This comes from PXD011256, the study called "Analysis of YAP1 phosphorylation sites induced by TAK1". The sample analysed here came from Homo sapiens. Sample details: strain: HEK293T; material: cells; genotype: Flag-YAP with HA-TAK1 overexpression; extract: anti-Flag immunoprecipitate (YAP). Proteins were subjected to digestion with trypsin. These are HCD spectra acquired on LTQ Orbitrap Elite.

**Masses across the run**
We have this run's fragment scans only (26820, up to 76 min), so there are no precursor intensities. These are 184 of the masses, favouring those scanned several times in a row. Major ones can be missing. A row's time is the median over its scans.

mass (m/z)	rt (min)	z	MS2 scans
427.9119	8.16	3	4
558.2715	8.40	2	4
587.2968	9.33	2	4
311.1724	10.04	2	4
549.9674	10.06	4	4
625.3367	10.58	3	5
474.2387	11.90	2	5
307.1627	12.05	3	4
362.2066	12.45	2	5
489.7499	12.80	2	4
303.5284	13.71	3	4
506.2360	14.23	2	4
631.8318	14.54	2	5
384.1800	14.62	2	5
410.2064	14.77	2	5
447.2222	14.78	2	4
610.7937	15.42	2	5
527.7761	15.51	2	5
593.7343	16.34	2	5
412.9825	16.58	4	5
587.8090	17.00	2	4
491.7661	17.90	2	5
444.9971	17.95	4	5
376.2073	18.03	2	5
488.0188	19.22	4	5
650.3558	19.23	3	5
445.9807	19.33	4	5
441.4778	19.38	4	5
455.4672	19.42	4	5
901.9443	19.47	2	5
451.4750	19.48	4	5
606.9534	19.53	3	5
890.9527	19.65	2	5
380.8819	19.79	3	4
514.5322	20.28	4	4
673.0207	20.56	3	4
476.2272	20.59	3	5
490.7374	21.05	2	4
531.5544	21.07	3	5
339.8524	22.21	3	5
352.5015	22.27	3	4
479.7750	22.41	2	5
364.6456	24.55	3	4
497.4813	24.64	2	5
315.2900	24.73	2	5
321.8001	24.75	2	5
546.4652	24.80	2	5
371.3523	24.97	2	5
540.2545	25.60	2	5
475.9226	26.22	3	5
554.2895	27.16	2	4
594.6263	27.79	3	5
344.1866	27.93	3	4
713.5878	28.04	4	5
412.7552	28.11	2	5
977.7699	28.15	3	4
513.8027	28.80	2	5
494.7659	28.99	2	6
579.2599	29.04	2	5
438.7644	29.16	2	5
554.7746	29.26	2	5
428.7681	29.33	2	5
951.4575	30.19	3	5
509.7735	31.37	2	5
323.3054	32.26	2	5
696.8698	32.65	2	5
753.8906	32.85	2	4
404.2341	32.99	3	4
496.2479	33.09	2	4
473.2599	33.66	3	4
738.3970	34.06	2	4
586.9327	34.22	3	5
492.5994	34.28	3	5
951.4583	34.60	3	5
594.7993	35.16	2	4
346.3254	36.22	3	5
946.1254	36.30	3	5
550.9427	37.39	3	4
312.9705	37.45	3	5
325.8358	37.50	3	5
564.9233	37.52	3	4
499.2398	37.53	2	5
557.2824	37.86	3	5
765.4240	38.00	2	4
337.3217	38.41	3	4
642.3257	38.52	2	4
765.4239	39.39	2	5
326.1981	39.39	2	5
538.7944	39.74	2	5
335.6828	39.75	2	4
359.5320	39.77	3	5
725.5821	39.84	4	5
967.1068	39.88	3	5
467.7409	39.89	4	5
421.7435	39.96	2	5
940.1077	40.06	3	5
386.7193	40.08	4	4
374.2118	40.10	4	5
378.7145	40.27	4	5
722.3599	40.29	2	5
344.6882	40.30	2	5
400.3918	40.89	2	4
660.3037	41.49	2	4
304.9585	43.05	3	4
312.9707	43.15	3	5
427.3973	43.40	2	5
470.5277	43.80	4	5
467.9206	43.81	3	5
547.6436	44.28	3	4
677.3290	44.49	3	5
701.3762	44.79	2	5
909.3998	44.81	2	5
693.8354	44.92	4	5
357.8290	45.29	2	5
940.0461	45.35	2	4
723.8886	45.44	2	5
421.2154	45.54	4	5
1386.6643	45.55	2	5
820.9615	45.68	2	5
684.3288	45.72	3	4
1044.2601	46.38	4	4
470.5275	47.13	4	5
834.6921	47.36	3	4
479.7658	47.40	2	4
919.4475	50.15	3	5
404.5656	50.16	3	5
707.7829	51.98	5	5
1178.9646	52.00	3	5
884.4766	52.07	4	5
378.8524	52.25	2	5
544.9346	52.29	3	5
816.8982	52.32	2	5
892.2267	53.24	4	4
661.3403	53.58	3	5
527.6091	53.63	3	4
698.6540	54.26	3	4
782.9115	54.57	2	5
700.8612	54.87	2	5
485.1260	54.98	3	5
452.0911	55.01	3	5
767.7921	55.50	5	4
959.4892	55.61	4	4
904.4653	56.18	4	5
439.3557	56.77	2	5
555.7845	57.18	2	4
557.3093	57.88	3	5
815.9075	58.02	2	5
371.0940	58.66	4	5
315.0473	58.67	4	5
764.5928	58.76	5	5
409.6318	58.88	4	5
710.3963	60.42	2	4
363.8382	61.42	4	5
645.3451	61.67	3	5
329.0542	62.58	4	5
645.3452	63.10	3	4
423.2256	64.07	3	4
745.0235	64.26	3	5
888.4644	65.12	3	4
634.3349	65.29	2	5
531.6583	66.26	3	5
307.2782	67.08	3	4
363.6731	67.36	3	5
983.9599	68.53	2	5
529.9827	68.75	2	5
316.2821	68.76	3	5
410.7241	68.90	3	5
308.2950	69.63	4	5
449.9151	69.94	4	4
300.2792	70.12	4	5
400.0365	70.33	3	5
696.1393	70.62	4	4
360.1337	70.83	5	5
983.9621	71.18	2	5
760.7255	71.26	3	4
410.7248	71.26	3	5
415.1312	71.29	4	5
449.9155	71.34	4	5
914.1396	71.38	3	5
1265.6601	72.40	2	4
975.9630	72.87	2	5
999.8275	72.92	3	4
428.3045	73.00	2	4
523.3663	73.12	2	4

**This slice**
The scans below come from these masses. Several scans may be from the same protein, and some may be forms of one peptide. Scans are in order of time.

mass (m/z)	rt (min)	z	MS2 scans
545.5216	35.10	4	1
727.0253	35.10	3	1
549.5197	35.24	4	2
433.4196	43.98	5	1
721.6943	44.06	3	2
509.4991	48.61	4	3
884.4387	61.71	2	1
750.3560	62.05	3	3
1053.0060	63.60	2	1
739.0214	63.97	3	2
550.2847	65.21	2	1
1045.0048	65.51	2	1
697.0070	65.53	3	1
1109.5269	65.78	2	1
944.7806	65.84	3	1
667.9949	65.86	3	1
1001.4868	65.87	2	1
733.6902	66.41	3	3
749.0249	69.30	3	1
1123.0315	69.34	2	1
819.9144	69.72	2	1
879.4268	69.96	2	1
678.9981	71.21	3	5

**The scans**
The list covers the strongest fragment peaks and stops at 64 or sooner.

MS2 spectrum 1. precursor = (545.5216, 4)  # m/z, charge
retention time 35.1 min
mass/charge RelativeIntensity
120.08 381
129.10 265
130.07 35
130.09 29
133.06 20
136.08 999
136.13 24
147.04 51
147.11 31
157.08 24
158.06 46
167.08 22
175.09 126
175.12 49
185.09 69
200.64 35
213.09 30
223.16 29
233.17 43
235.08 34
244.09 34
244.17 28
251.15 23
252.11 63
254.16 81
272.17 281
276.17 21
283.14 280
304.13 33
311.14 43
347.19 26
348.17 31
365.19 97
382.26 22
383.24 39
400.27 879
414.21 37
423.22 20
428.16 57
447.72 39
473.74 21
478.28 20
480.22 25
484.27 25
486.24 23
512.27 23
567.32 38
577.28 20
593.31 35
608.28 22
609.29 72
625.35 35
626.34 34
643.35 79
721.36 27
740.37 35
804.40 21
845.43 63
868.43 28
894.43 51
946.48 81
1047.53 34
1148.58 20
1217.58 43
Fragment annotation: [(147.11, "y1 +K"), (400.27, "y3 +PR"), (200.64, "y3^2+"), (643.35, "y5 +QD"), (845.43, "y6 +W[Oxidation]"), (423.22, "y6^2+"), (946.48, "y7 +T"), (473.74, "y7^2+"), (1047.53, "y8 +T"), (1148.58, "y9 +T"), (311.14, "b2 +YF"), (129.10, "y1-H2O"), (130.09, "y1-NH3"), (382.26, "y3-H2O"), (383.24, "y3-NH3"), (625.35, "y5-H2O"), (414.21, "y6-H2O^2+"), (283.14, "a2"), (185.09, "internal DP-CO"), (213.09, "internal DP"), (223.16, "internal HI-CO"), (244.09, "internal DQ"), (251.15, "internal HI"), (252.11, "internal NH"), (254.16, "internal PR"), (304.13, "internal TW[Oxidation]"), (365.19, "internal LNH"), (478.28, "internal LNHI"), (480.22, "internal NHID"), (512.27, "internal FLNH"), (120.08, "F immonium"), (136.08, "Y immonium")]
Best match: YFLNHIDQTTTW[Oxidation]QDPRK - 90%
From: Transcriptional coactivator YAP1 (YAP1, P46937)

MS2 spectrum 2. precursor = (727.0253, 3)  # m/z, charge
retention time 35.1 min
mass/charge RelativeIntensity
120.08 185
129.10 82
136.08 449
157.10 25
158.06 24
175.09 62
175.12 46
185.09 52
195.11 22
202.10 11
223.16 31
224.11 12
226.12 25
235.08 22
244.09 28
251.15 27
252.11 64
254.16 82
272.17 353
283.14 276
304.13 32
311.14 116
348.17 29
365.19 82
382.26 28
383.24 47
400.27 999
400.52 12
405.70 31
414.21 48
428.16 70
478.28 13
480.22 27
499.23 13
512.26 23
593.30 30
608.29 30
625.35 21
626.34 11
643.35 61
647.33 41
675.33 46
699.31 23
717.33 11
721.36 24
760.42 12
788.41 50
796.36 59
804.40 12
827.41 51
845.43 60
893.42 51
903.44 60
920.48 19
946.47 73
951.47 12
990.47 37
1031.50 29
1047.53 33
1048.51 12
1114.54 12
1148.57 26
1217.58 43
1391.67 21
Same neutral mass as scan 1, in a different charge state and at about the same time. Recurring here: scan 1's b2, y3, y5, y6, y7, y8 and y9.
Fragment annotation: [(400.27, "y3 +PRK"), (643.35, "y5 +QD"), (845.43, "y6 +W[Oxidation]"), (946.47, "y7 +T"), (1047.53, "y8 +T"), (1148.57, "y9 +T"), (1391.67, "y11 +DQ"), (311.14, "b2 +YF"), (675.33, "b5 +LNH"), (788.41, "b6 +I"), (903.44, "b7 +D"), (1031.50, "b8 +Q"), (129.10, "y1-H2O"), (382.26, "y3-H2O"), (383.24, "y3-NH3"), (625.35, "y5-H2O"), (827.41, "y6-H2O"), (414.21, "y6-H2O^2+"), (1114.54, "b9-H2O"), (608.29, "b10-H2O^2+"), (283.14, "a2"), (647.33, "a5"), (760.42, "a6"), (223.16, "internal HI-CO"), (224.11, "internal NH-CO"), (244.09, "internal DQ"), (251.15, "internal HI"), (252.11, "internal NH"), (254.16, "internal PR"), (304.13, "internal TW[Oxidation]"), (365.19, "internal LNH"), (478.28, "internal LNHI"), (480.22, "internal NHID"), (512.26, "internal FLNH"), (120.08, "F immonium"), (136.08, "Y immonium")]
Best match: YFLNHIDQTTTW[Oxidation]QDPRK - 90%
From: Transcriptional coactivator YAP1 (YAP1, P46937)

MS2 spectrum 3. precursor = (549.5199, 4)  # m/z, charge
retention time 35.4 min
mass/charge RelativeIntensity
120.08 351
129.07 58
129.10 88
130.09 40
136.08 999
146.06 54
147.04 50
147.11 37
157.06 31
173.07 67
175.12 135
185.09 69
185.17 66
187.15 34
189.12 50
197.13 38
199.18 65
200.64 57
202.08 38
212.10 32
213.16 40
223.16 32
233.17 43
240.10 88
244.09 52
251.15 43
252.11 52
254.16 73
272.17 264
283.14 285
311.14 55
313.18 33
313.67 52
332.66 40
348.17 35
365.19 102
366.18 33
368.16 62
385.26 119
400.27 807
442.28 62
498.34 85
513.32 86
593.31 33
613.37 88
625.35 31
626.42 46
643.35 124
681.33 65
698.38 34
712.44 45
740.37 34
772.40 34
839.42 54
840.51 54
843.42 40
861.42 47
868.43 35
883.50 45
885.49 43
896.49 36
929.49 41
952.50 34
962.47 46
Fragment annotation: [(147.11, "y1 +K"), (400.27, "y3 +PR"), (200.64, "y3^2+"), (643.35, "y5 +QD"), (861.42, "y6 +W[Dioxidation]"), (962.47, "y7 +T"), (311.14, "b2 +YF"), (129.10, "y1-H2O"), (130.09, "y1-NH3"), (625.35, "y5-H2O"), (313.18, "y5-H2O^2+"), (313.67, "y5-NH3^2+"), (843.42, "y6-H2O"), (283.14, "a2"), (223.16, "internal HI-CO"), (244.09, "internal DQ"), (251.15, "internal HI"), (252.11, "internal NH"), (254.16, "internal PR"), (365.19, "internal LNH"), (366.18, "internal HID"), (120.08, "F immonium"), (136.08, "Y immonium")]
Best match: YFLNHIDQTTTW[Dioxidation]QDPRK - 40%
From: Transcriptional coactivator YAP1 (YAP1, P46937), if the peptide is right

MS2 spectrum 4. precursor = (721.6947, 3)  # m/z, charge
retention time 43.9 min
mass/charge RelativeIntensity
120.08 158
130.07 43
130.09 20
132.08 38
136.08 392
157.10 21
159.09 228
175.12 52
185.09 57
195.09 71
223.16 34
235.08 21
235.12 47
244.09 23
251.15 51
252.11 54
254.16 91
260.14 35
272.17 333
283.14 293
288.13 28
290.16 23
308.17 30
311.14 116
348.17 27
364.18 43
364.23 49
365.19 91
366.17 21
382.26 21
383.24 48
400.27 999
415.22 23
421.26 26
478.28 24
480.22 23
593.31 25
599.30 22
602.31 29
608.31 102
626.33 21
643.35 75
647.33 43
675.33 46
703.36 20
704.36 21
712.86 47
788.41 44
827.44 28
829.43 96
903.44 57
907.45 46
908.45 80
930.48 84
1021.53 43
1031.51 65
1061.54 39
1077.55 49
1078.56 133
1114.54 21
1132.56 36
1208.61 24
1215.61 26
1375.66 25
Compared with scan 2, this peptide measures about 15.99 Da lighter. Recurring here: scan 2's b2, b5, b6, b7, y3 and y5. Moved by the same mass: scan 2's y6 to 829.43, y7 to 930.48, y11 to 1375.66.
Fragment annotation: [(400.27, "y3 +PRK"), (643.35, "y5 +QD"), (829.43, "y6 +W"), (415.22, "y6^2+"), (930.48, "y7 +T"), (1375.66, "y11"), (311.14, "b2 +YF"), (675.33, "b5 +LNH"), (788.41, "b6 +I"), (903.44, "b7 +D"), (130.09, "y1-NH3"), (382.26, "y3-H2O"), (383.24, "y3-NH3"), (626.33, "y5-NH3"), (1114.54, "b9-H2O"), (283.14, "a2"), (647.33, "a5"), (223.16, "internal HI-CO"), (244.09, "internal DQ"), (251.15, "internal HI"), (252.11, "internal NH"), (254.16, "internal PR"), (260.14, "internal TW-CO"), (288.13, "internal TW"), (365.19, "internal LNH"), (478.28, "internal LNHI"), (480.22, "internal NHID"), (120.08, "F immonium"), (136.08, "Y immonium"), (159.09, "W immonium")]
Best match: YFLNHIDQTTTWQDPRK - 99%
From: Transcriptional coactivator YAP1 (YAP1, P46937)
Likely interfering peptide: ILHGLGFTPAMQR (2+, m/z 720.90): y1 175.12, b3 364.23, b4 421.26, y5 602.31, y6 703.36, y8 907.45, y10 1077.55

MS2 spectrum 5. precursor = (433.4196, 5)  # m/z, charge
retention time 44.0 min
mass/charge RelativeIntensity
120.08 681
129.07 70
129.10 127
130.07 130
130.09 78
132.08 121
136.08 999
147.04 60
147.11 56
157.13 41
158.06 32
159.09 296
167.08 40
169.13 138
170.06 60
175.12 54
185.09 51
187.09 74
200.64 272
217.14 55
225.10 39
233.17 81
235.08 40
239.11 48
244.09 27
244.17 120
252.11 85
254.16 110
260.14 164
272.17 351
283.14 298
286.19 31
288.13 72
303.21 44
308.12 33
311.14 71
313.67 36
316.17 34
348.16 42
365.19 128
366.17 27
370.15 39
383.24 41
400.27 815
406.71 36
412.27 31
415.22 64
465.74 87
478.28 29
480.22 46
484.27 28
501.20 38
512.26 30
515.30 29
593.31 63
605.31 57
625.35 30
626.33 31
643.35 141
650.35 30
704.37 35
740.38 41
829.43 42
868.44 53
The same neutral mass as scan 4, in a different charge state and at about the same time. Recurring here: that scan's b2, y3, y5, y6 and y6^2+.
Fragment annotation: [(147.11, "y1 +K"), (303.21, "y2 +R"), (400.27, "y3 +P"), (200.64, "y3^2+"), (643.35, "y5 +QD"), (829.43, "y6 +W"), (415.22, "y6^2+"), (465.74, "y7^2+ +T"), (311.14, "b2 +YF"), (129.10, "y1-H2O"), (130.09, "y1-NH3"), (286.19, "y2-NH3"), (383.24, "y3-NH3"), (625.35, "y5-H2O"), (626.33, "y5-NH3"), (313.67, "y5-NH3^2+"), (406.71, "y6-NH3^2+"), (283.14, "a2"), (244.09, "internal DQ"), (252.11, "internal NH"), (254.16, "internal PR"), (260.14, "internal TW-CO"), (288.13, "internal TW"), (365.19, "internal LNH"), (478.28, "internal LNHI"), (480.22, "internal NHID"), (512.26, "internal FLNH"), (120.08, "F immonium"), (136.08, "Y immonium"), (159.09, "W immonium")]
Best match: YFLNHIDQTTTWQDPRK - 90%
From: Transcriptional coactivator YAP1 (YAP1, P46937)

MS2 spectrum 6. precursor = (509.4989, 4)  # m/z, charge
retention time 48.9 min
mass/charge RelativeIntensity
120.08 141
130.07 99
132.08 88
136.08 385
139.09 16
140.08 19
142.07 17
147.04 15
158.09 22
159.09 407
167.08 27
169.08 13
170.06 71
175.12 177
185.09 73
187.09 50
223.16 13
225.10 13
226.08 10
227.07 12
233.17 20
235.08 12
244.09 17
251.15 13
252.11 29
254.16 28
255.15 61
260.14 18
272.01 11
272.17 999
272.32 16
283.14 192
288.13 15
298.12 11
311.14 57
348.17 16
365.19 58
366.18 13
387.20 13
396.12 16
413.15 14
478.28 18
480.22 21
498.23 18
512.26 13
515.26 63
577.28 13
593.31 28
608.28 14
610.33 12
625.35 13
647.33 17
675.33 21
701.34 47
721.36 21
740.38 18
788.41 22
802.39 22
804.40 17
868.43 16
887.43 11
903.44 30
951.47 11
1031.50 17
Relative to scan 5, this peptide measures about 128.10 Da lighter. Recurring here: that scan's b2. Moved by the same mass: that scan's y2 to 175.12 (y1 here), y3 to 272.17 (y2 here), y5 to 515.26 (y4 here), y6 to 701.34 (y5 here).
Fragment annotation: [(175.12, "y1 +R"), (272.17, "y2 +P"), (387.20, "y3 +D"), (515.26, "y4 +Q"), (701.34, "y5 +W"), (802.39, "y6 +T"), (311.14, "b2 +YF"), (675.33, "b5 +LNH"), (788.41, "b6 +I"), (903.44, "b7 +D"), (1031.50, "b8 +Q"), (158.09, "y1-NH3"), (254.16, "y2-H2O"), (255.15, "y2-NH3"), (498.23, "y4-NH3"), (283.14, "a2"), (647.33, "a5"), (223.16, "internal HI-CO"), (244.09, "internal DQ"), (251.15, "internal HI"), (252.11, "internal NH"), (260.14, "internal TW-CO"), (288.13, "internal TW"), (365.19, "internal LNH"), (366.18, "internal HID"), (478.28, "internal LNHI"), (480.22, "internal NHID"), (512.26, "internal FLNH"), (120.08, "F immonium"), (136.08, "Y immonium"), (159.09, "W immonium")]
Best match: YFLNHIDQTTTWQDPR - 99%
From: Transcriptional coactivator YAP1 (YAP1, P46937)

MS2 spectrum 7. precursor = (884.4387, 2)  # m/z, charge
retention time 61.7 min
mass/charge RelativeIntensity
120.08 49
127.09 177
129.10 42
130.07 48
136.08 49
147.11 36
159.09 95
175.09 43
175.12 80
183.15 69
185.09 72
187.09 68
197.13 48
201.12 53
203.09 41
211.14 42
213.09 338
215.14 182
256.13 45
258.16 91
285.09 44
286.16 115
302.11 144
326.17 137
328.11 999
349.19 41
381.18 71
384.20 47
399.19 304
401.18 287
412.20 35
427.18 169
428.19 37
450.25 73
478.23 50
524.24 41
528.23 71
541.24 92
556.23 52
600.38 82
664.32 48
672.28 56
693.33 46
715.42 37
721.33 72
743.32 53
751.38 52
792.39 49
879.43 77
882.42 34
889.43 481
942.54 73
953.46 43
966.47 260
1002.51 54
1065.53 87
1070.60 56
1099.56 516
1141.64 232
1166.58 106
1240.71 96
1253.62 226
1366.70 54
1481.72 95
Fragment annotation: [(147.11, "y1 +K"), (349.19, "y3 +MA"), (478.23, "y4 +E"), (721.33, "y6 +GW"), (889.43, "y8 +PA"), (1002.51, "y9 +L"), (1099.56, "y10 +P"), (129.10, "y1-H2O"), (201.12, "y2-NH3"), (215.14, "a2"), (326.17, "internal IPD"), (328.11, "internal PDD"), (412.20, "internal PAGW"), (427.18, "internal PDDV"), (524.24, "internal PDDVP"), (541.24, "internal PAGWE"), (672.28, "internal PAGWEM"), (159.09, "W immonium")]
Best match: EIPDDVPLPAGWEMAK - 99%
From: Transcriptional coactivator YAP1 (YAP1, P46937)

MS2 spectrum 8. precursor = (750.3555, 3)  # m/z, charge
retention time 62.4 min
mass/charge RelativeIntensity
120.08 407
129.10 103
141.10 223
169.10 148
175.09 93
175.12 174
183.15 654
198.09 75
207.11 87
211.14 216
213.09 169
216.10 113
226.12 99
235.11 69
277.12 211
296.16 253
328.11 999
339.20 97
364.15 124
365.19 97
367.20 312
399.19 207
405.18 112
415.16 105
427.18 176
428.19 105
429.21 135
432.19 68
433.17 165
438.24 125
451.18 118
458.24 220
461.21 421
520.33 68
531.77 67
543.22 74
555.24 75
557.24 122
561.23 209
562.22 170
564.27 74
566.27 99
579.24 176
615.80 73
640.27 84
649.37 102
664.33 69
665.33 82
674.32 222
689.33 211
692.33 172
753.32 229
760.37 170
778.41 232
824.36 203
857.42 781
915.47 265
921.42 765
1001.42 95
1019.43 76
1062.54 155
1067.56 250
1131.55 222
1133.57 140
Fragment annotation: [(365.19, "y3 +M[Oxidation]AK"), (753.32, "y6 +GW[Oxidation]E"), (824.36, "y7 +A"), (921.42, "y8 +P"), (461.21, "y8^2+"), (1131.55, "y10 +PL"), (216.10, "b2 +QS"), (579.24, "b5 +SFE"), (692.33, "b6 +I"), (1019.43, "b9 +PDD"), (129.10, "y1-H2O"), (689.33, "y6-CH4SO"), (760.37, "y7-CH4SO"), (857.42, "y8-CH4SO"), (429.21, "y8-CH4SO^2+"), (1067.56, "y10-CH4SO"), (198.09, "b2-H2O"), (432.19, "b4-H2O"), (433.17, "b4-NH3"), (561.23, "b5-H2O"), (562.22, "b5-NH3"), (674.32, "b6-H2O"), (1001.42, "b9-H2O"), (664.33, "a6"), (226.12, "internal PAG"), (328.11, "internal PDD"), (339.20, "internal LPAG"), (364.15, "internal SFE"), (427.18, "internal PDDV"), (428.19, "internal PAGW[Oxidation]"), (451.18, "internal SSFE"), (557.24, "internal PAGW[Oxidation]E"), (120.08, "F immonium")]
Best match: QSSFEIPDDVPLPAGW[Oxidation]EM[Oxidation]AK - 40%
From: Transcriptional coactivator YAP1 (YAP1, P46937), if the peptide is right

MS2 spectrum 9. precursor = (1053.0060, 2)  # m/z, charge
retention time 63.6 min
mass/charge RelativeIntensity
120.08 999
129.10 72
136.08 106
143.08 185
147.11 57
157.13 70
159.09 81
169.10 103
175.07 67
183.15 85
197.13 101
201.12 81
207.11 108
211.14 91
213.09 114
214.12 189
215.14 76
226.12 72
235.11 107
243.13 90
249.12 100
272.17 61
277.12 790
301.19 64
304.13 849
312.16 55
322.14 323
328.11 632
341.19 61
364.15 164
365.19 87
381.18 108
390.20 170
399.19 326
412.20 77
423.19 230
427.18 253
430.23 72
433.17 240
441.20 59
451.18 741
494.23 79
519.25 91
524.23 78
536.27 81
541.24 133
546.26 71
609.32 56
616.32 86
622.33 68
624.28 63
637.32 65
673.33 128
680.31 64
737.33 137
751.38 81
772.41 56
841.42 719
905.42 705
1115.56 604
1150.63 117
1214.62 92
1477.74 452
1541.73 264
Fragment annotation: [(147.11, "y1 +K"), (365.19, "y3 +M[Oxidation]A"), (494.23, "y4 +E"), (680.31, "y5 +W"), (737.33, "y6 +G"), (905.42, "y8 +PA"), (1115.56, "y10 +PL"), (1214.62, "y11 +V"), (1541.73, "y14 +PDD"), (175.07, "b2 +SS"), (322.14, "b3 +F"), (451.18, "b4 +E"), (129.10, "y1-H2O"), (201.12, "y2-NH3"), (301.19, "y3-CH4SO"), (430.23, "y4-CH4SO"), (673.33, "y6-CH4SO"), (841.42, "y8-CH4SO"), (1150.63, "y11-CH4SO"), (1477.74, "y14-CH4SO"), (304.13, "b3-H2O"), (433.17, "b4-H2O"), (546.26, "b5-H2O"), (423.19, "a4"), (169.10, "internal PA"), (183.15, "internal IP-CO"), (197.13, "internal VP"), (207.11, "internal SF-CO"), (211.14, "internal IP"), (213.09, "internal PD"), (215.14, "internal EI-CO"), (226.12, "internal PAG"), (235.11, "internal SF"), (243.13, "internal EI"), (249.12, "internal FE-CO"), (277.12, "internal FE"), (312.16, "internal DVP"), (328.11, "internal PDD"), (364.15, "internal SFE"), (390.20, "internal FEI"), (412.20, "internal PAGW"), (427.18, "internal PDDV"), (441.20, "internal IPDD"), (524.23, "internal PDDVP"), (541.24, "internal PAGWE"), (622.33, "internal PLPAGW"), (637.32, "internal PDDVPL"), (120.08, "F immonium"), (159.09, "W immonium")]
Best match: SSFEIPDDVPLPAGWEM[Oxidation]AK - 99%
From: Transcriptional coactivator YAP1 (YAP1, P46937)

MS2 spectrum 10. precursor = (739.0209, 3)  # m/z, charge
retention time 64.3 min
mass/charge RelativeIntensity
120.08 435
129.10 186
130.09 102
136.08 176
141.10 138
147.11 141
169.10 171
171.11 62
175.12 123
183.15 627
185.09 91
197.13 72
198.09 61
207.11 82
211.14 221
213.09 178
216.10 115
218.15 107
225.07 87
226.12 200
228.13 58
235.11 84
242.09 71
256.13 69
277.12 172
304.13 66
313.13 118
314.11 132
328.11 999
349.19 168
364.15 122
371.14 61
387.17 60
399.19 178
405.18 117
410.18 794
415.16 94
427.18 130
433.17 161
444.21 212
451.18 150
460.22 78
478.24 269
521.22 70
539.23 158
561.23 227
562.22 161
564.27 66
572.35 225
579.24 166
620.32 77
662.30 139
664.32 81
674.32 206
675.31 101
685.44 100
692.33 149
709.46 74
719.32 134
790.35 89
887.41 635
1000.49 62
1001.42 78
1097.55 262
Fragment annotation: [(147.11, "y1 +K"), (218.15, "y2 +A"), (349.19, "y3 +M"), (460.22, "y4 +E[Dehydrated]"), (662.30, "y5 +W[Oxidation]"), (719.32, "y6 +G"), (790.35, "y7 +A"), (887.41, "y8 +P"), (444.21, "y8^2+"), (1000.49, "y9 +L"), (1097.55, "y10 +P"), (216.10, "b2 +QS"), (579.24, "b5 +SFE"), (692.33, "b6 +I"), (129.10, "y1-H2O"), (130.09, "y1-NH3"), (387.17, "y7-NH3^2+"), (198.09, "b2-H2O"), (433.17, "b4-NH3"), (561.23, "b5-H2O"), (562.22, "b5-NH3"), (674.32, "b6-H2O"), (1001.42, "b9-H2O"), (226.12, "internal PAG"), (328.11, "internal PDD"), (364.15, "internal SFE"), (371.14, "internal GW[Oxidation]E[Dehydrated]"), (427.18, "internal PDDV"), (451.18, "internal SSFE"), (539.23, "internal PAGW[Oxidation]E[Dehydrated]"), (120.08, "F immonium")]
Best match: QSSFEIPDDVPLPAGW[Oxidation]E[Dehydrated]MAK - 90%
From: Transcriptional coactivator YAP1 (YAP1, P46937)

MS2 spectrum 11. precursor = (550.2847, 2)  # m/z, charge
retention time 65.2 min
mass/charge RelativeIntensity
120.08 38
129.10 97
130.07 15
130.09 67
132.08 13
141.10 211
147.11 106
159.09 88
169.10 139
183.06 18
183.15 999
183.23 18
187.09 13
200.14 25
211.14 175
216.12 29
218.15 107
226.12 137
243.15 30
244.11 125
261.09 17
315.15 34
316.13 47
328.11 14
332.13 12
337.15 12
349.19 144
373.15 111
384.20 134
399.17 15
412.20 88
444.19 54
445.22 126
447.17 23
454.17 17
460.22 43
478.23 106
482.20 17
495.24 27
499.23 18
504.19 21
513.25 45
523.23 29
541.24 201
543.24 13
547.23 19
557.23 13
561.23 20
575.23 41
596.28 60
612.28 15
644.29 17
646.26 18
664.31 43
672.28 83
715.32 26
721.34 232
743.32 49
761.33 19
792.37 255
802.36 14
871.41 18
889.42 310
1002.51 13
Against scan 7, this peptide measures about 668.31 Da lighter. Recurring here: that scan's y1, y3, y4, y6, y8 and y9.
Fragment annotation: [(147.11, "y1 +K"), (218.15, "y2 +A"), (349.19, "y3 +M"), (478.23, "y4 +E"), (664.31, "y5 +W"), (721.34, "y6 +G"), (792.37, "y7 +A"), (889.42, "y8 +P"), (445.22, "y8^2+"), (1002.51, "y9 +L"), (211.14, "b2 +PL"), (129.10, "y1-H2O"), (130.09, "y1-NH3"), (200.14, "y2-H2O"), (460.22, "y4-H2O"), (871.41, "y8-H2O"), (183.15, "a2"), (141.10, "internal PA-CO"), (169.10, "internal PA"), (216.12, "internal GW-CO"), (226.12, "internal PAG"), (244.11, "internal GW"), (261.09, "internal EM"), (315.15, "internal AGW"), (316.13, "internal WE"), (332.13, "internal EMA"), (373.15, "internal GWE"), (412.20, "internal PAGW"), (444.19, "internal AGWE"), (447.17, "internal WEM"), (504.19, "internal GWEM"), (541.24, "internal PAGWE"), (672.28, "internal PAGWEM"), (159.09, "W immonium")]
Best match: PLPAGWEMAK - 99%
From: Transcriptional coactivator YAP1 (YAP1, P46937)

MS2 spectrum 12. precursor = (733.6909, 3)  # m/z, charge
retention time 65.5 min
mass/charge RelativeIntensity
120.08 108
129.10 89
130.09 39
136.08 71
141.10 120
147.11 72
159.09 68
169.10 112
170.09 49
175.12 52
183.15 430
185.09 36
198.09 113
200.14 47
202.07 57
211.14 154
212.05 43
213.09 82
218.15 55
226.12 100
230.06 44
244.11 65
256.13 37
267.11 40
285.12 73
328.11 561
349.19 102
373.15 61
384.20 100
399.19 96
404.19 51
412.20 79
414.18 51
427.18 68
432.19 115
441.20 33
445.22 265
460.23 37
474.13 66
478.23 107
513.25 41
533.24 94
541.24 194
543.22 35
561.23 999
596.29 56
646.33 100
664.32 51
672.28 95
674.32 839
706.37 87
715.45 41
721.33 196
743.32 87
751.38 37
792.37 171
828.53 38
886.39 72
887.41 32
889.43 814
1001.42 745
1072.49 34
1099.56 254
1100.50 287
Fragment annotation: [(147.11, "y1 +K"), (218.15, "y2 +A"), (349.19, "y3 +M"), (478.23, "y4 +E"), (664.32, "y5 +W"), (721.33, "y6 +G"), (792.37, "y7 +A"), (889.43, "y8 +P"), (445.22, "y8^2+"), (1099.56, "y10 +PL"), (198.09, "b2 +QS[Dehydrated]"), (285.12, "b3 +S"), (432.19, "b4 +F"), (561.23, "b5 +E"), (674.32, "b6 +I"), (886.39, "b8 +PD"), (1001.42, "b9 +D"), (1100.50, "b10 +V"), (129.10, "y1-H2O"), (130.09, "y1-NH3"), (200.14, "y2-H2O"), (460.23, "y4-H2O"), (267.11, "b3-H2O"), (414.18, "b4-H2O"), (543.22, "b5-H2O"), (170.09, "a2"), (404.19, "a4"), (533.24, "a5"), (141.10, "internal PA-CO"), (169.10, "internal PA"), (183.15, "internal IP-CO"), (185.09, "internal PD-CO"), (211.14, "internal IP"), (213.09, "internal PD"), (226.12, "internal PAG"), (244.11, "internal GW"), (328.11, "internal PDD"), (373.15, "internal GWE"), (412.20, "internal PAGW"), (427.18, "internal PDDV"), (441.20, "internal IPDD"), (541.24, "internal PAGWE"), (672.28, "internal PAGWEM"), (120.08, "F immonium"), (159.09, "W immonium")]
Best match: QS[Dehydrated]SFEIPDDVPLPAGWEMAK - 45%; or QSS[Dehydrated]FEIPDDVPLPAGWEMAK - 45%
The site of the modification is ambiguous.
From: Transcriptional coactivator YAP1 (YAP1, P46937)

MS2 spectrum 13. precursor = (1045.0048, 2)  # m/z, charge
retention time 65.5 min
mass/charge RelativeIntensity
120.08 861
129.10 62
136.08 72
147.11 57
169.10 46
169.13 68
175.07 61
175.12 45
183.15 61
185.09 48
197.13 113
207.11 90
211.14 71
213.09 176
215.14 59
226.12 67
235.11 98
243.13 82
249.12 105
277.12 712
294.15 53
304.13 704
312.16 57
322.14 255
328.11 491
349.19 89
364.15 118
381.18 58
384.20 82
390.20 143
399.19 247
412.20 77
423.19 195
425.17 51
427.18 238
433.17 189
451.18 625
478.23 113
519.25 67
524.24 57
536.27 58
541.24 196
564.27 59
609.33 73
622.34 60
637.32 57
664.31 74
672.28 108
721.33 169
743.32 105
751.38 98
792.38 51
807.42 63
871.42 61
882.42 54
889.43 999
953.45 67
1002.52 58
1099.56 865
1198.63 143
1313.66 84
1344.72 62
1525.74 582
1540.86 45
Compared with scan 9, the neutral mass is about 16.00 Da lighter. Shared peaks include that scan's b2, b3, b4 and y1. Shifted by that mass: that scan's y3 to 349.19, y4 to 478.23, y5 to 664.31, y6 to 721.33, y8 to 889.43.
Fragment annotation: [(147.11, "y1 +K"), (349.19, "y3 +MA"), (478.23, "y4 +E"), (664.31, "y5 +W"), (721.33, "y6 +G"), (792.38, "y7 +A"), (889.43, "y8 +P"), (1002.52, "y9 +L"), (1099.56, "y10 +P"), (1198.63, "y11 +V"), (1313.66, "y12 +D"), (1525.74, "y14 +PD"), (175.07, "b2 +SS"), (322.14, "b3 +F"), (451.18, "b4 +E"), (564.27, "b5 +I"), (129.10, "y1-H2O"), (871.42, "y8-H2O"), (304.13, "b3-H2O"), (433.17, "b4-H2O"), (294.15, "a3"), (423.19, "a4"), (536.27, "a5"), (169.10, "internal PA"), (169.13, "internal VP-CO"), (183.15, "internal IP-CO"), (185.09, "internal PD-CO"), (197.13, "internal VP"), (207.11, "internal SF-CO"), (211.14, "internal IP"), (213.09, "internal PD"), (215.14, "internal EI-CO"), (226.12, "internal PAG"), (235.11, "internal SF"), (243.13, "internal EI"), (249.12, "internal FE-CO"), (277.12, "internal FE"), (312.16, "internal DVP"), (328.11, "internal PDD"), (364.15, "internal SFE"), (390.20, "internal FEI"), (412.20, "internal PAGW"), (427.18, "internal PDDV"), (524.24, "internal PDDVP"), (541.24, "internal PAGWE"), (622.34, "internal PLPAGW"), (637.32, "internal PDDVPL"), (672.28, "internal PAGWEM"), (120.08, "F immonium")]
Best match: SSFEIPDDVPLPAGWEMAK - 99%
From: Transcriptional coactivator YAP1 (YAP1, P46937)

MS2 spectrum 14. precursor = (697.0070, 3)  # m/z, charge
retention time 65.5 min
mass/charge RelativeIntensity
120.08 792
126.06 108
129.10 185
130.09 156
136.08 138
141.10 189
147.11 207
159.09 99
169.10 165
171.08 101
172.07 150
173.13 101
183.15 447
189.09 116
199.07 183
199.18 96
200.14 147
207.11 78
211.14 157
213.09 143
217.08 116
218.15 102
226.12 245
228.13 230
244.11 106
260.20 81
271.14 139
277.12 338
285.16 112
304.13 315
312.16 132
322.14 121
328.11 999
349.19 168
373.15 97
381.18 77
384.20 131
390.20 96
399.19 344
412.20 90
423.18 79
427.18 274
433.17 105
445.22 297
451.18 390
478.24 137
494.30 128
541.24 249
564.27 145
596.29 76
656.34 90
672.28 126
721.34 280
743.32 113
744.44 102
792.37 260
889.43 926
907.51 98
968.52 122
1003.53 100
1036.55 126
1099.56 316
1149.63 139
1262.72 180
Same neutral mass as scan 13, at another charge and at about the same time. Recurring here: that scan's b5, y1, y3, y4, y6, y7, y8 and y10.
Fragment annotation: [(147.11, "y1 +K"), (218.15, "y2 +A"), (349.19, "y3 +M"), (478.24, "y4 +E"), (721.34, "y6 +GW"), (792.37, "y7 +A"), (889.43, "y8 +P"), (445.22, "y8^2+"), (1099.56, "y10 +PL"), (322.14, "b3 +SSF"), (451.18, "b4 +E"), (564.27, "b5 +I"), (129.10, "y1-H2O"), (130.09, "y1-NH3"), (200.14, "y2-H2O"), (304.13, "b3-H2O"), (433.17, "b4-H2O"), (226.12, "internal PAG"), (312.16, "internal DVP"), (328.11, "internal PDD"), (373.15, "internal GWE"), (390.20, "internal FEI"), (412.20, "internal PAGW"), (427.18, "internal PDDV"), (541.24, "internal PAGWE"), (672.28, "internal PAGWEM"), (120.08, "F immonium"), (159.09, "W immonium")]
Best match: SSFEIPDDVPLPAGWEMAK - 99%
From: Transcriptional coactivator YAP1 (YAP1, P46937)

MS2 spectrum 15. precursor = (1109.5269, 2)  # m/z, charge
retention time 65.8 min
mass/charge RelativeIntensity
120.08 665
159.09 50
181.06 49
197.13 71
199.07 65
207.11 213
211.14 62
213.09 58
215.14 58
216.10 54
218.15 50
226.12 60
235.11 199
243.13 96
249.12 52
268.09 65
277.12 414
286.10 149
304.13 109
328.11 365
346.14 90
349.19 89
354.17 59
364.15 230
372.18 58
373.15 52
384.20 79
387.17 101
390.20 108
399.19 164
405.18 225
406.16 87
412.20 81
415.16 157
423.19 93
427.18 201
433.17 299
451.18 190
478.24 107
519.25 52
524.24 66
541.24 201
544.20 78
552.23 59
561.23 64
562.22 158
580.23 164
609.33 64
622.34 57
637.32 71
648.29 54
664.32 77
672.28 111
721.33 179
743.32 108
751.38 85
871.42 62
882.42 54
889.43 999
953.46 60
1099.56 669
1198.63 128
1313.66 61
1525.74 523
Relative to scan 14, this peptide measures about 129.04 Da heavier. Recurring here: that scan's y2, y3, y4, y6, y8 and y10. Moved by the same mass: scan 14's b3 to 451.18 (b4 here), b4 to 580.23 (b5 here).
Fragment annotation: [(218.15, "y2 +AK"), (349.19, "y3 +M"), (478.24, "y4 +E"), (664.32, "y5 +W"), (721.33, "y6 +G"), (889.43, "y8 +PA"), (1099.56, "y10 +PL"), (1198.63, "y11 +V"), (1313.66, "y12 +D"), (1525.74, "y14 +PD"), (451.18, "b4"), (580.23, "b5 +E"), (871.42, "y8-H2O"), (199.07, "b2-H2O"), (286.10, "b3-H2O"), (433.17, "b4-H2O"), (562.22, "b5-H2O"), (423.19, "a4"), (552.23, "a5"), (197.13, "internal VP"), (207.11, "internal SF-CO"), (211.14, "internal IP"), (213.09, "internal PD"), (215.14, "internal EI-CO"), (226.12, "internal PAG"), (235.11, "internal SF"), (243.13, "internal EI"), (249.12, "internal FE-CO"), (277.12, "internal FE"), (328.11, "internal PDD"), (346.14, "internal SFE-H2O"), (364.15, "internal SFE"), (390.20, "internal FEI"), (412.20, "internal PAGW"), (427.18, "internal PDDV"), (524.24, "internal PDDVP"), (541.24, "internal PAGWE"), (622.34, "internal PLPAGW"), (637.32, "internal PDDVPL"), (672.28, "internal PAGWEM"), (120.08, "F immonium"), (159.09, "W immonium")]
Best match: Q[Deamidated]SSFEIPDDVPLPAGWEMAK - 99%
From: Transcriptional coactivator YAP1 (YAP1, P46937)

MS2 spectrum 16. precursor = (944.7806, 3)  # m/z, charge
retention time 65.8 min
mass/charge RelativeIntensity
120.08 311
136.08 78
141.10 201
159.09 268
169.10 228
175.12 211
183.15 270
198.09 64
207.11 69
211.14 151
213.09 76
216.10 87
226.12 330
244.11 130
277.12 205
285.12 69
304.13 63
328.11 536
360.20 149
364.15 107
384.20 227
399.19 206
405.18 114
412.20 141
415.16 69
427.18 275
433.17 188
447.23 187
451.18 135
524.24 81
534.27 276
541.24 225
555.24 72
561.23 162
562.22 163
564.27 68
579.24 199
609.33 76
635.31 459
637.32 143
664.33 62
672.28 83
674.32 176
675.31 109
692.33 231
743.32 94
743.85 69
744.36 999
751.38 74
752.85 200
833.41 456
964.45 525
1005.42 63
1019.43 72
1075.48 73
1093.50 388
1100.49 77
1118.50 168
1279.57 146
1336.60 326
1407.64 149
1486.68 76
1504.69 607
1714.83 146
Fragment annotation: none
Best match: unknown

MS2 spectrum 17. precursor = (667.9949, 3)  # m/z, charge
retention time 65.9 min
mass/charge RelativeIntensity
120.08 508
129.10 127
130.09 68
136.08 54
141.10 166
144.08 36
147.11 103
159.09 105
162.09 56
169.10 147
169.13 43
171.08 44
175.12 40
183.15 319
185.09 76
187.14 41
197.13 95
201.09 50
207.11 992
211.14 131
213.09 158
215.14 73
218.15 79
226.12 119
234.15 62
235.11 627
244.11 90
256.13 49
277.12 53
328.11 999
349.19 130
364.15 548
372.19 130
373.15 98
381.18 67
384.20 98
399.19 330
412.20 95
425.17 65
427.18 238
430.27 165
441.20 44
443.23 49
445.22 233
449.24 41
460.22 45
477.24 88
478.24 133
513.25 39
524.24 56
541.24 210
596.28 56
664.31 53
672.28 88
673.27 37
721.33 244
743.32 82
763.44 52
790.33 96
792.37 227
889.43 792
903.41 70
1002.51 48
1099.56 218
Compared with scan 13, the neutral mass is about 87.03 Da lighter. The peaks in common include scan 13's y3, y4, y5, y6, y7, y8, y9 and y10. Shifted by that mass: scan 13's b3 to 235.11 (b2 here), b4 to 364.15 (b3 here), b5 to 477.24 (b4 here).
Fragment annotation: [(147.11, "y1 +K"), (218.15, "y2 +A"), (349.19, "y3 +M"), (478.24, "y4 +E"), (664.31, "y5 +W"), (721.33, "y6 +G"), (792.37, "y7 +A"), (889.43, "y8 +P"), (445.22, "y8^2+"), (1002.51, "y9 +L"), (1099.56, "y10 +P"), (235.11, "b2 +SF"), (364.15, "b3 +E"), (477.24, "b4 +I"), (903.41, "b8"), (129.10, "y1-H2O"), (130.09, "y1-NH3"), (460.22, "y4-H2O"), (207.11, "a2"), (449.24, "a4"), (141.10, "internal PA-CO"), (169.10, "internal PA"), (169.13, "internal VP-CO"), (183.15, "internal IP-CO"), (185.09, "internal PD-CO"), (197.13, "internal VP"), (211.14, "internal IP"), (213.09, "internal PD"), (226.12, "internal PAG"), (244.11, "internal GW"), (277.12, "internal FE"), (328.11, "internal PDD"), (373.15, "internal GWE"), (412.20, "internal PAGW"), (427.18, "internal PDDV"), (441.20, "internal IPDD"), (524.24, "internal PDDVP"), (541.24, "internal PAGWE"), (672.28, "internal PAGWEM"), (120.08, "F immonium"), (159.09, "W immonium")]
Best match: SFEIPDDVPLPAGWEMAK - 99%
From: Transcriptional coactivator YAP1 (YAP1, P46937)

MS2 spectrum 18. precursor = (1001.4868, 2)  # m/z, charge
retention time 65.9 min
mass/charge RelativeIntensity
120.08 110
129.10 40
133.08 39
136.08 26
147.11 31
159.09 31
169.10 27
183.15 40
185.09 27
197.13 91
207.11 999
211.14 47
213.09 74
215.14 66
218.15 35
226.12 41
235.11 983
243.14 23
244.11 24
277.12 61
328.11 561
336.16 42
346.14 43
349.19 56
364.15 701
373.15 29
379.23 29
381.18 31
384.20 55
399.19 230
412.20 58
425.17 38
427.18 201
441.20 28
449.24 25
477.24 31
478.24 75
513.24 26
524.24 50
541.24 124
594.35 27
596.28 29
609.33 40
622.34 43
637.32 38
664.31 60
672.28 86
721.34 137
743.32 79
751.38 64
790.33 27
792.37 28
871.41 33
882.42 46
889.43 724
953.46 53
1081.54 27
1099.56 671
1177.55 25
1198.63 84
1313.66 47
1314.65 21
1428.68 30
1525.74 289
The same neutral mass as scan 17, in a different charge state and at about the same time. The peaks in common include that scan's y2, y3, y4, y5, y6, y7, y8 and y10.
Fragment annotation: [(147.11, "y1 +K"), (218.15, "y2 +A"), (349.19, "y3 +M"), (478.24, "y4 +E"), (664.31, "y5 +W"), (721.34, "y6 +G"), (792.37, "y7 +A"), (889.43, "y8 +P"), (1099.56, "y10 +PL"), (1198.63, "y11 +V"), (1313.66, "y12 +D"), (1428.68, "y13 +D"), (1525.74, "y14 +P"), (235.11, "b2 +SF"), (364.15, "b3 +E"), (477.24, "b4 +I"), (129.10, "y1-H2O"), (871.41, "y8-H2O"), (1081.54, "y10-H2O"), (346.14, "b3-H2O"), (207.11, "a2"), (336.16, "a3"), (449.24, "a4"), (169.10, "internal PA"), (183.15, "internal IP-CO"), (185.09, "internal PD-CO"), (197.13, "internal VP"), (211.14, "internal IP"), (213.09, "internal PD"), (215.14, "internal EI-CO"), (226.12, "internal PAG"), (243.14, "internal EI"), (244.11, "internal GW"), (277.12, "internal FE"), (328.11, "internal PDD"), (373.15, "internal GWE"), (379.23, "internal PLPA"), (412.20, "internal PAGW"), (427.18, "internal PDDV"), (441.20, "internal IPDD"), (524.24, "internal PDDVP"), (541.24, "internal PAGWE"), (622.34, "internal PLPAGW"), (637.32, "internal PDDVPL"), (672.28, "internal PAGWEM"), (120.08, "F immonium"), (159.09, "W immonium")]
Best match: SFEIPDDVPLPAGWEMAK - 99%
From: Transcriptional coactivator YAP1 (YAP1, P46937)

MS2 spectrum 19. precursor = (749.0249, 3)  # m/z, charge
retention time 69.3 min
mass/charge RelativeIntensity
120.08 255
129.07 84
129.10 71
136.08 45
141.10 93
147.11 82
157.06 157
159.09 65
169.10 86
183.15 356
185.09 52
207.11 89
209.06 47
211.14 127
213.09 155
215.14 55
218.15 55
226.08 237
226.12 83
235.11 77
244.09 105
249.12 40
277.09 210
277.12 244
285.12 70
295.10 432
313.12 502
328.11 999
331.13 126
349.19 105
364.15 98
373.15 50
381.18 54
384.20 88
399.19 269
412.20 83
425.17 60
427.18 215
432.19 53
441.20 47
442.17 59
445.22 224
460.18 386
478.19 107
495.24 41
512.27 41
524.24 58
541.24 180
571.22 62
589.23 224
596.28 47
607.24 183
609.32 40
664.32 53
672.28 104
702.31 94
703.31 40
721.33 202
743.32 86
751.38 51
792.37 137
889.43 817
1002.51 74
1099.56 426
Relative to scan 15, this peptide measures about 27.01 Da heavier. The peaks in common include scan 15's y2, y3, y5, y6, y8 and y10. Shifted by that mass: that scan's b4 to 478.19, b5 to 607.24.
Fragment annotation: [(147.11, "y1 +K"), (218.15, "y2 +A"), (349.19, "y3 +M"), (664.32, "y5 +WE"), (721.33, "y6 +G"), (792.37, "y7 +A"), (889.43, "y8 +P"), (445.22, "y8^2+"), (1002.51, "y9 +L"), (1099.56, "y10 +P"), (157.06, "b1 +[Formyl]-Q"), (244.09, "b2 +S"), (331.13, "b3 +S"), (478.19, "b4 +F"), (607.24, "b5 +E"), (129.10, "y1-H2O"), (226.08, "b2-H2O"), (313.12, "b3-H2O"), (460.18, "b4-H2O"), (589.23, "b5-H2O"), (702.31, "b6-H2O"), (129.07, "a1"), (141.10, "internal PA-CO"), (169.10, "internal PA"), (183.15, "internal IP-CO"), (185.09, "internal PD-CO"), (207.11, "internal SF-CO"), (211.14, "internal IP"), (213.09, "internal PD"), (226.12, "internal PAG"), (235.11, "internal SF"), (249.12, "internal FE-CO"), (277.12, "internal FE"), (328.11, "internal PDD"), (364.15, "internal SFE"), (373.15, "internal GWE"), (412.20, "internal PAGW"), (427.18, "internal PDDV"), (441.20, "internal IPDD"), (524.24, "internal PDDVP"), (541.24, "internal PAGWE"), (672.28, "internal PAGWEM"), (120.08, "F immonium"), (159.09, "W immonium")]
Best match: [Formyl]-QSSFEIPDDVPLPAGWEMAK - 90%
From: Transcriptional coactivator YAP1 (YAP1, P46937)

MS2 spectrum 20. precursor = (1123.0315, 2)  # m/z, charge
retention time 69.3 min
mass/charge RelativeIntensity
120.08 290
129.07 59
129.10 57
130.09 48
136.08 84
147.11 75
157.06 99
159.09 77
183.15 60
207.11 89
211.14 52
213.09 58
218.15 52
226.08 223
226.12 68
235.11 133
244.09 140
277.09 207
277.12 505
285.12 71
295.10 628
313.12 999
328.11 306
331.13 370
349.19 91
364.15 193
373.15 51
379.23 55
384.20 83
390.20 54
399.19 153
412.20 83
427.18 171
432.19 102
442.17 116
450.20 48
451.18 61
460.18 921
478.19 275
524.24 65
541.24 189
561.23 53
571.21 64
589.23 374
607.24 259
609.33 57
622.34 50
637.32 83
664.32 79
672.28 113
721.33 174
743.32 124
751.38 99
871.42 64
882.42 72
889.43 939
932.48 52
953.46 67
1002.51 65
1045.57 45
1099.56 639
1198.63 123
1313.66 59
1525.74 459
Same neutral mass as scan 19, at another charge and at about the same time. Shared peaks include scan 19's y1, y2, y3, y5, y6, y8, y9 and y10.
Fragment annotation: [(147.11, "y1 +K"), (218.15, "y2 +A"), (349.19, "y3 +M"), (664.32, "y5 +WE"), (721.33, "y6 +G"), (889.43, "y8 +PA"), (1002.51, "y9 +L"), (1099.56, "y10 +P"), (1198.63, "y11 +V"), (1313.66, "y12 +D"), (1525.74, "y14 +PD"), (157.06, "b1 +[Formyl]-Q"), (244.09, "b2 +S"), (331.13, "b3 +S"), (607.24, "b5 +FE"), (129.10, "y1-H2O"), (130.09, "y1-NH3"), (871.42, "y8-H2O"), (226.08, "b2-H2O"), (313.12, "b3-H2O"), (460.18, "b4-H2O"), (589.23, "b5-H2O"), (129.07, "a1"), (183.15, "internal IP-CO"), (207.11, "internal SF-CO"), (211.14, "internal IP"), (213.09, "internal PD"), (226.12, "internal PAG"), (235.11, "internal SF"), (277.12, "internal FE"), (328.11, "internal PDD"), (364.15, "internal SFE"), (373.15, "internal GWE"), (379.23, "internal PLPA"), (390.20, "internal FEI"), (412.20, "internal PAGW"), (427.18, "internal PDDV"), (451.18, "internal SSFE"), (524.24, "internal PDDVP"), (541.24, "internal PAGWE"), (622.34, "internal PLPAGW"), (637.32, "internal PDDVPL"), (672.28, "internal PAGWEM"), (120.08, "F immonium"), (159.09, "W immonium")]
Best match: [Formyl]-QSSFEIPDDVPLPAGWEMAK - 90%
From: Transcriptional coactivator YAP1 (YAP1, P46937)

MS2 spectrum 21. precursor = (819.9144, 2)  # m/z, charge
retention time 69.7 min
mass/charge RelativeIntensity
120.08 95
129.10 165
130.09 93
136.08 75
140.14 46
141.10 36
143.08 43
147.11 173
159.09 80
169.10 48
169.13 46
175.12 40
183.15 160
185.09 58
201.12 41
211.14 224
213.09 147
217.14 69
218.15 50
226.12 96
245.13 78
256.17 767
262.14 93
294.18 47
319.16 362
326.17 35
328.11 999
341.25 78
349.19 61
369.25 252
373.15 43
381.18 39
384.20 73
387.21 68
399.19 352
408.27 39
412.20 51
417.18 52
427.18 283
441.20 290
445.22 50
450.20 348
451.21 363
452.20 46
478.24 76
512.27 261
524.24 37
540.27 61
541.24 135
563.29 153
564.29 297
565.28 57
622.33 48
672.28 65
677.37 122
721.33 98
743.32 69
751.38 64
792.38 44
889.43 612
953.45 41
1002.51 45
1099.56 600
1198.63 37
Relative to scan 7, this peptide measures about 129.05 Da lighter. Recurring here: scan 7's y1, y3, y4, y6, y8, y9 and y10.
Fragment annotation: [(147.11, "y1 +K"), (218.15, "y2 +A"), (349.19, "y3 +M"), (478.24, "y4 +E"), (721.33, "y6 +GW"), (792.38, "y7 +A"), (889.43, "y8 +P"), (1002.51, "y9 +L"), (1099.56, "y10 +P"), (1198.63, "y11 +V"), (211.14, "b2 +IP"), (326.17, "b3 +D"), (441.20, "b4 +D"), (540.27, "b5 +V"), (129.10, "y1-H2O"), (130.09, "y1-NH3"), (201.12, "y2-NH3"), (183.15, "a2"), (512.27, "a5"), (226.12, "internal PAG"), (328.11, "internal PDD"), (373.15, "internal GWE"), (412.20, "internal PAGW"), (427.18, "internal PDDV"), (524.24, "internal PDDVP"), (541.24, "internal PAGWE"), (622.33, "internal PLPAGW"), (672.28, "internal PAGWEM"), (159.09, "W immonium")]
Best match: IPDDVPLPAGWEMAK - 99%
From: Transcriptional coactivator YAP1 (YAP1, P46937)

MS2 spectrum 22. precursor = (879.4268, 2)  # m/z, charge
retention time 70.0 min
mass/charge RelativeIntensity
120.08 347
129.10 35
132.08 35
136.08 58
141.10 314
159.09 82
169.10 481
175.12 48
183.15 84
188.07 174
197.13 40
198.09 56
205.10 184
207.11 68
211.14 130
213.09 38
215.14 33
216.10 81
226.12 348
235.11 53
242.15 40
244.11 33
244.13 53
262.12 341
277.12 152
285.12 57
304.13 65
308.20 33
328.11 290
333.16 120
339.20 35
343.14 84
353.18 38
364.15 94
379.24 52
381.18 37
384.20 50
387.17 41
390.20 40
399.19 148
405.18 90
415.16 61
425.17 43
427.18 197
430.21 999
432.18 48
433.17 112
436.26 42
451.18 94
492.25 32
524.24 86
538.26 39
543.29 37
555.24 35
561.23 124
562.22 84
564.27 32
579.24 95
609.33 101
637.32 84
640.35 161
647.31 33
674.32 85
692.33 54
Against scan 10, this peptide measures about 457.20 Da lighter. Recurring here: that scan's b2, b5 and b6. Shifted by that mass: scan 10's y5 to 205.10 (y1 here), y6 to 262.12 (y2 here), y7 to 333.16 (y3 here), y8 to 430.21 (y4 here), y9 to 543.29 (y5 here).
Fragment annotation: [(205.10, "y1 +W"), (262.12, "y2 +G"), (333.16, "y3 +A"), (430.21, "y4 +P"), (543.29, "y5 +L"), (640.35, "y6 +P"), (216.10, "b2 +QS"), (579.24, "b5 +SFE"), (692.33, "b6 +I"), (244.11, "y2-H2O"), (198.09, "b2-H2O"), (285.12, "b3-H2O"), (433.17, "b4-NH3"), (561.23, "b5-H2O"), (674.32, "b6-H2O"), (141.10, "internal PA-CO"), (169.10, "internal PA"), (183.15, "internal IP-CO"), (197.13, "internal VP"), (207.11, "internal SF-CO"), (211.14, "internal IP"), (213.09, "internal PD"), (226.12, "internal PAG"), (235.11, "internal SF"), (277.12, "internal FE"), (308.20, "internal PLP"), (328.11, "internal PDD"), (339.20, "internal LPAG"), (364.15, "internal SFE"), (379.24, "internal PLPA"), (390.20, "internal FEI"), (427.18, "internal PDDV"), (436.26, "internal PLPAG"), (451.18, "internal SSFE"), (524.24, "internal PDDVP"), (637.32, "internal PDDVPL"), (120.08, "F immonium"), (159.09, "W immonium")]
Best match: QSSFEIPDDVPLPAGW - 99%
From: Transcriptional coactivator YAP1 (YAP1, P46937)

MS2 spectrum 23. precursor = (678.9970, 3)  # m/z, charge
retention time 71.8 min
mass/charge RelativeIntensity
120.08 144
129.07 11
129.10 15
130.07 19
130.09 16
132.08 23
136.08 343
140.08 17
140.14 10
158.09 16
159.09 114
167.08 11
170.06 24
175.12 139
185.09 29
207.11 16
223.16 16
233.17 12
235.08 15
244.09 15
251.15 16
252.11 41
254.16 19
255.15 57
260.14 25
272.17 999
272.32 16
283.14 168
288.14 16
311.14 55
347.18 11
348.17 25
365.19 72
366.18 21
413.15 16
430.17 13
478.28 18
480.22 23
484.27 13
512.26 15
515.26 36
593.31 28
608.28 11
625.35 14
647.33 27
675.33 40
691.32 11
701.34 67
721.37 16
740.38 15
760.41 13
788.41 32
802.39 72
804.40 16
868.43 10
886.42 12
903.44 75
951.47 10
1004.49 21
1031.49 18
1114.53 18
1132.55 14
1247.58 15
The same neutral mass as scan 6, at another charge, but 23 min later. Shared peaks include scan 6's b6, b7, b8, y1, y2, y4, y5 and y6.
Fragment annotation: [(175.12, "y1 +R"), (272.17, "y2 +P"), (515.26, "y4 +QD"), (701.34, "y5 +W"), (802.39, "y6 +T"), (1004.49, "y8 +TT"), (1247.58, "y10 +DQ"), (311.14, "b2 +YF"), (675.33, "b5 +LNH"), (788.41, "b6 +I"), (903.44, "b7 +D"), (1031.49, "b8 +Q"), (1132.55, "b9 +T"), (158.09, "y1-NH3"), (254.16, "y2-H2O"), (255.15, "y2-NH3"), (886.42, "b7-NH3"), (1114.53, "b9-H2O"), (283.14, "a2"), (647.33, "a5"), (760.41, "a6"), (223.16, "internal HI-CO"), (244.09, "internal DQ"), (251.15, "internal HI"), (252.11, "internal NH"), (260.14, "internal TW-CO"), (288.14, "internal TW"), (365.19, "internal LNH"), (366.18, "internal HID"), (430.17, "internal WQD"), (478.28, "internal LNHI"), (480.22, "internal NHID"), (512.26, "internal FLNH"), (120.08, "F immonium"), (136.08, "Y immonium"), (159.09, "W immonium")]
Best match: YFLNHIDQTTTWQDPR - 99%
From: Transcriptional coactivator YAP1 (YAP1, P46937)

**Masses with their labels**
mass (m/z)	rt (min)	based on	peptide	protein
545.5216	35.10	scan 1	YFLNHIDQTTTW[Oxidation]QDPRK	YAP1
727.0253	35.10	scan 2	YFLNHIDQTTTW[Oxidation]QDPRK	YAP1
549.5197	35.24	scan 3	YFLNHIDQTTTW[Dioxidation]QDPRK (only a guess)	YAP1, if the peptide is right
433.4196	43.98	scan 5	YFLNHIDQTTTWQDPRK	YAP1
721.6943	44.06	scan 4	YFLNHIDQTTTWQDPRK	YAP1
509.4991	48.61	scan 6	YFLNHIDQTTTWQDPR	YAP1
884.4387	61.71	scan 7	EIPDDVPLPAGWEMAK	YAP1
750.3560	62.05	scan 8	QSSFEIPDDVPLPAGW[Oxidation]EM[Oxidation]AK (only a guess)	YAP1, if the peptide is right
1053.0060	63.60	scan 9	SSFEIPDDVPLPAGWEM[Oxidation]AK	YAP1
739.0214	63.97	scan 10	QSSFEIPDDVPLPAGW[Oxidation]E[Dehydrated]MAK	YAP1
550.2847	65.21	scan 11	PLPAGWEMAK	YAP1
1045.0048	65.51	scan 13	SSFEIPDDVPLPAGWEMAK	YAP1
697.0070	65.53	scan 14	SSFEIPDDVPLPAGWEMAK	YAP1
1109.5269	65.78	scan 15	Q[Deamidated]SSFEIPDDVPLPAGWEMAK	YAP1
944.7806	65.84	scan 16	unknown	-
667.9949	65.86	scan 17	SFEIPDDVPLPAGWEMAK	YAP1
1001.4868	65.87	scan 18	SFEIPDDVPLPAGWEMAK	YAP1
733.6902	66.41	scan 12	QS[Dehydrated]SFEIPDDVPLPAGWEMAK (site uncertain)	YAP1
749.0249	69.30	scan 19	[Formyl]-QSSFEIPDDVPLPAGWEMAK	YAP1
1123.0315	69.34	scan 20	[Formyl]-QSSFEIPDDVPLPAGWEMAK	YAP1
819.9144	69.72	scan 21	IPDDVPLPAGWEMAK	YAP1
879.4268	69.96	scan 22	QSSFEIPDDVPLPAGW	YAP1
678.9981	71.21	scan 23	YFLNHIDQTTTWQDPR	YAP1

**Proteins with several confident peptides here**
- Scans 1, 2, 4, 5, 6, 7, 9, 10, 11, 12, 13, 14, 15, 17, 18, 19, 20, 21, 22 and 23: 9 peptides of Transcriptional coactivator YAP1 (YAP1, P46937). These scans cover residues 162-181 and 188-204 of its 504 residues. Scans 3 and 8 may belong here too.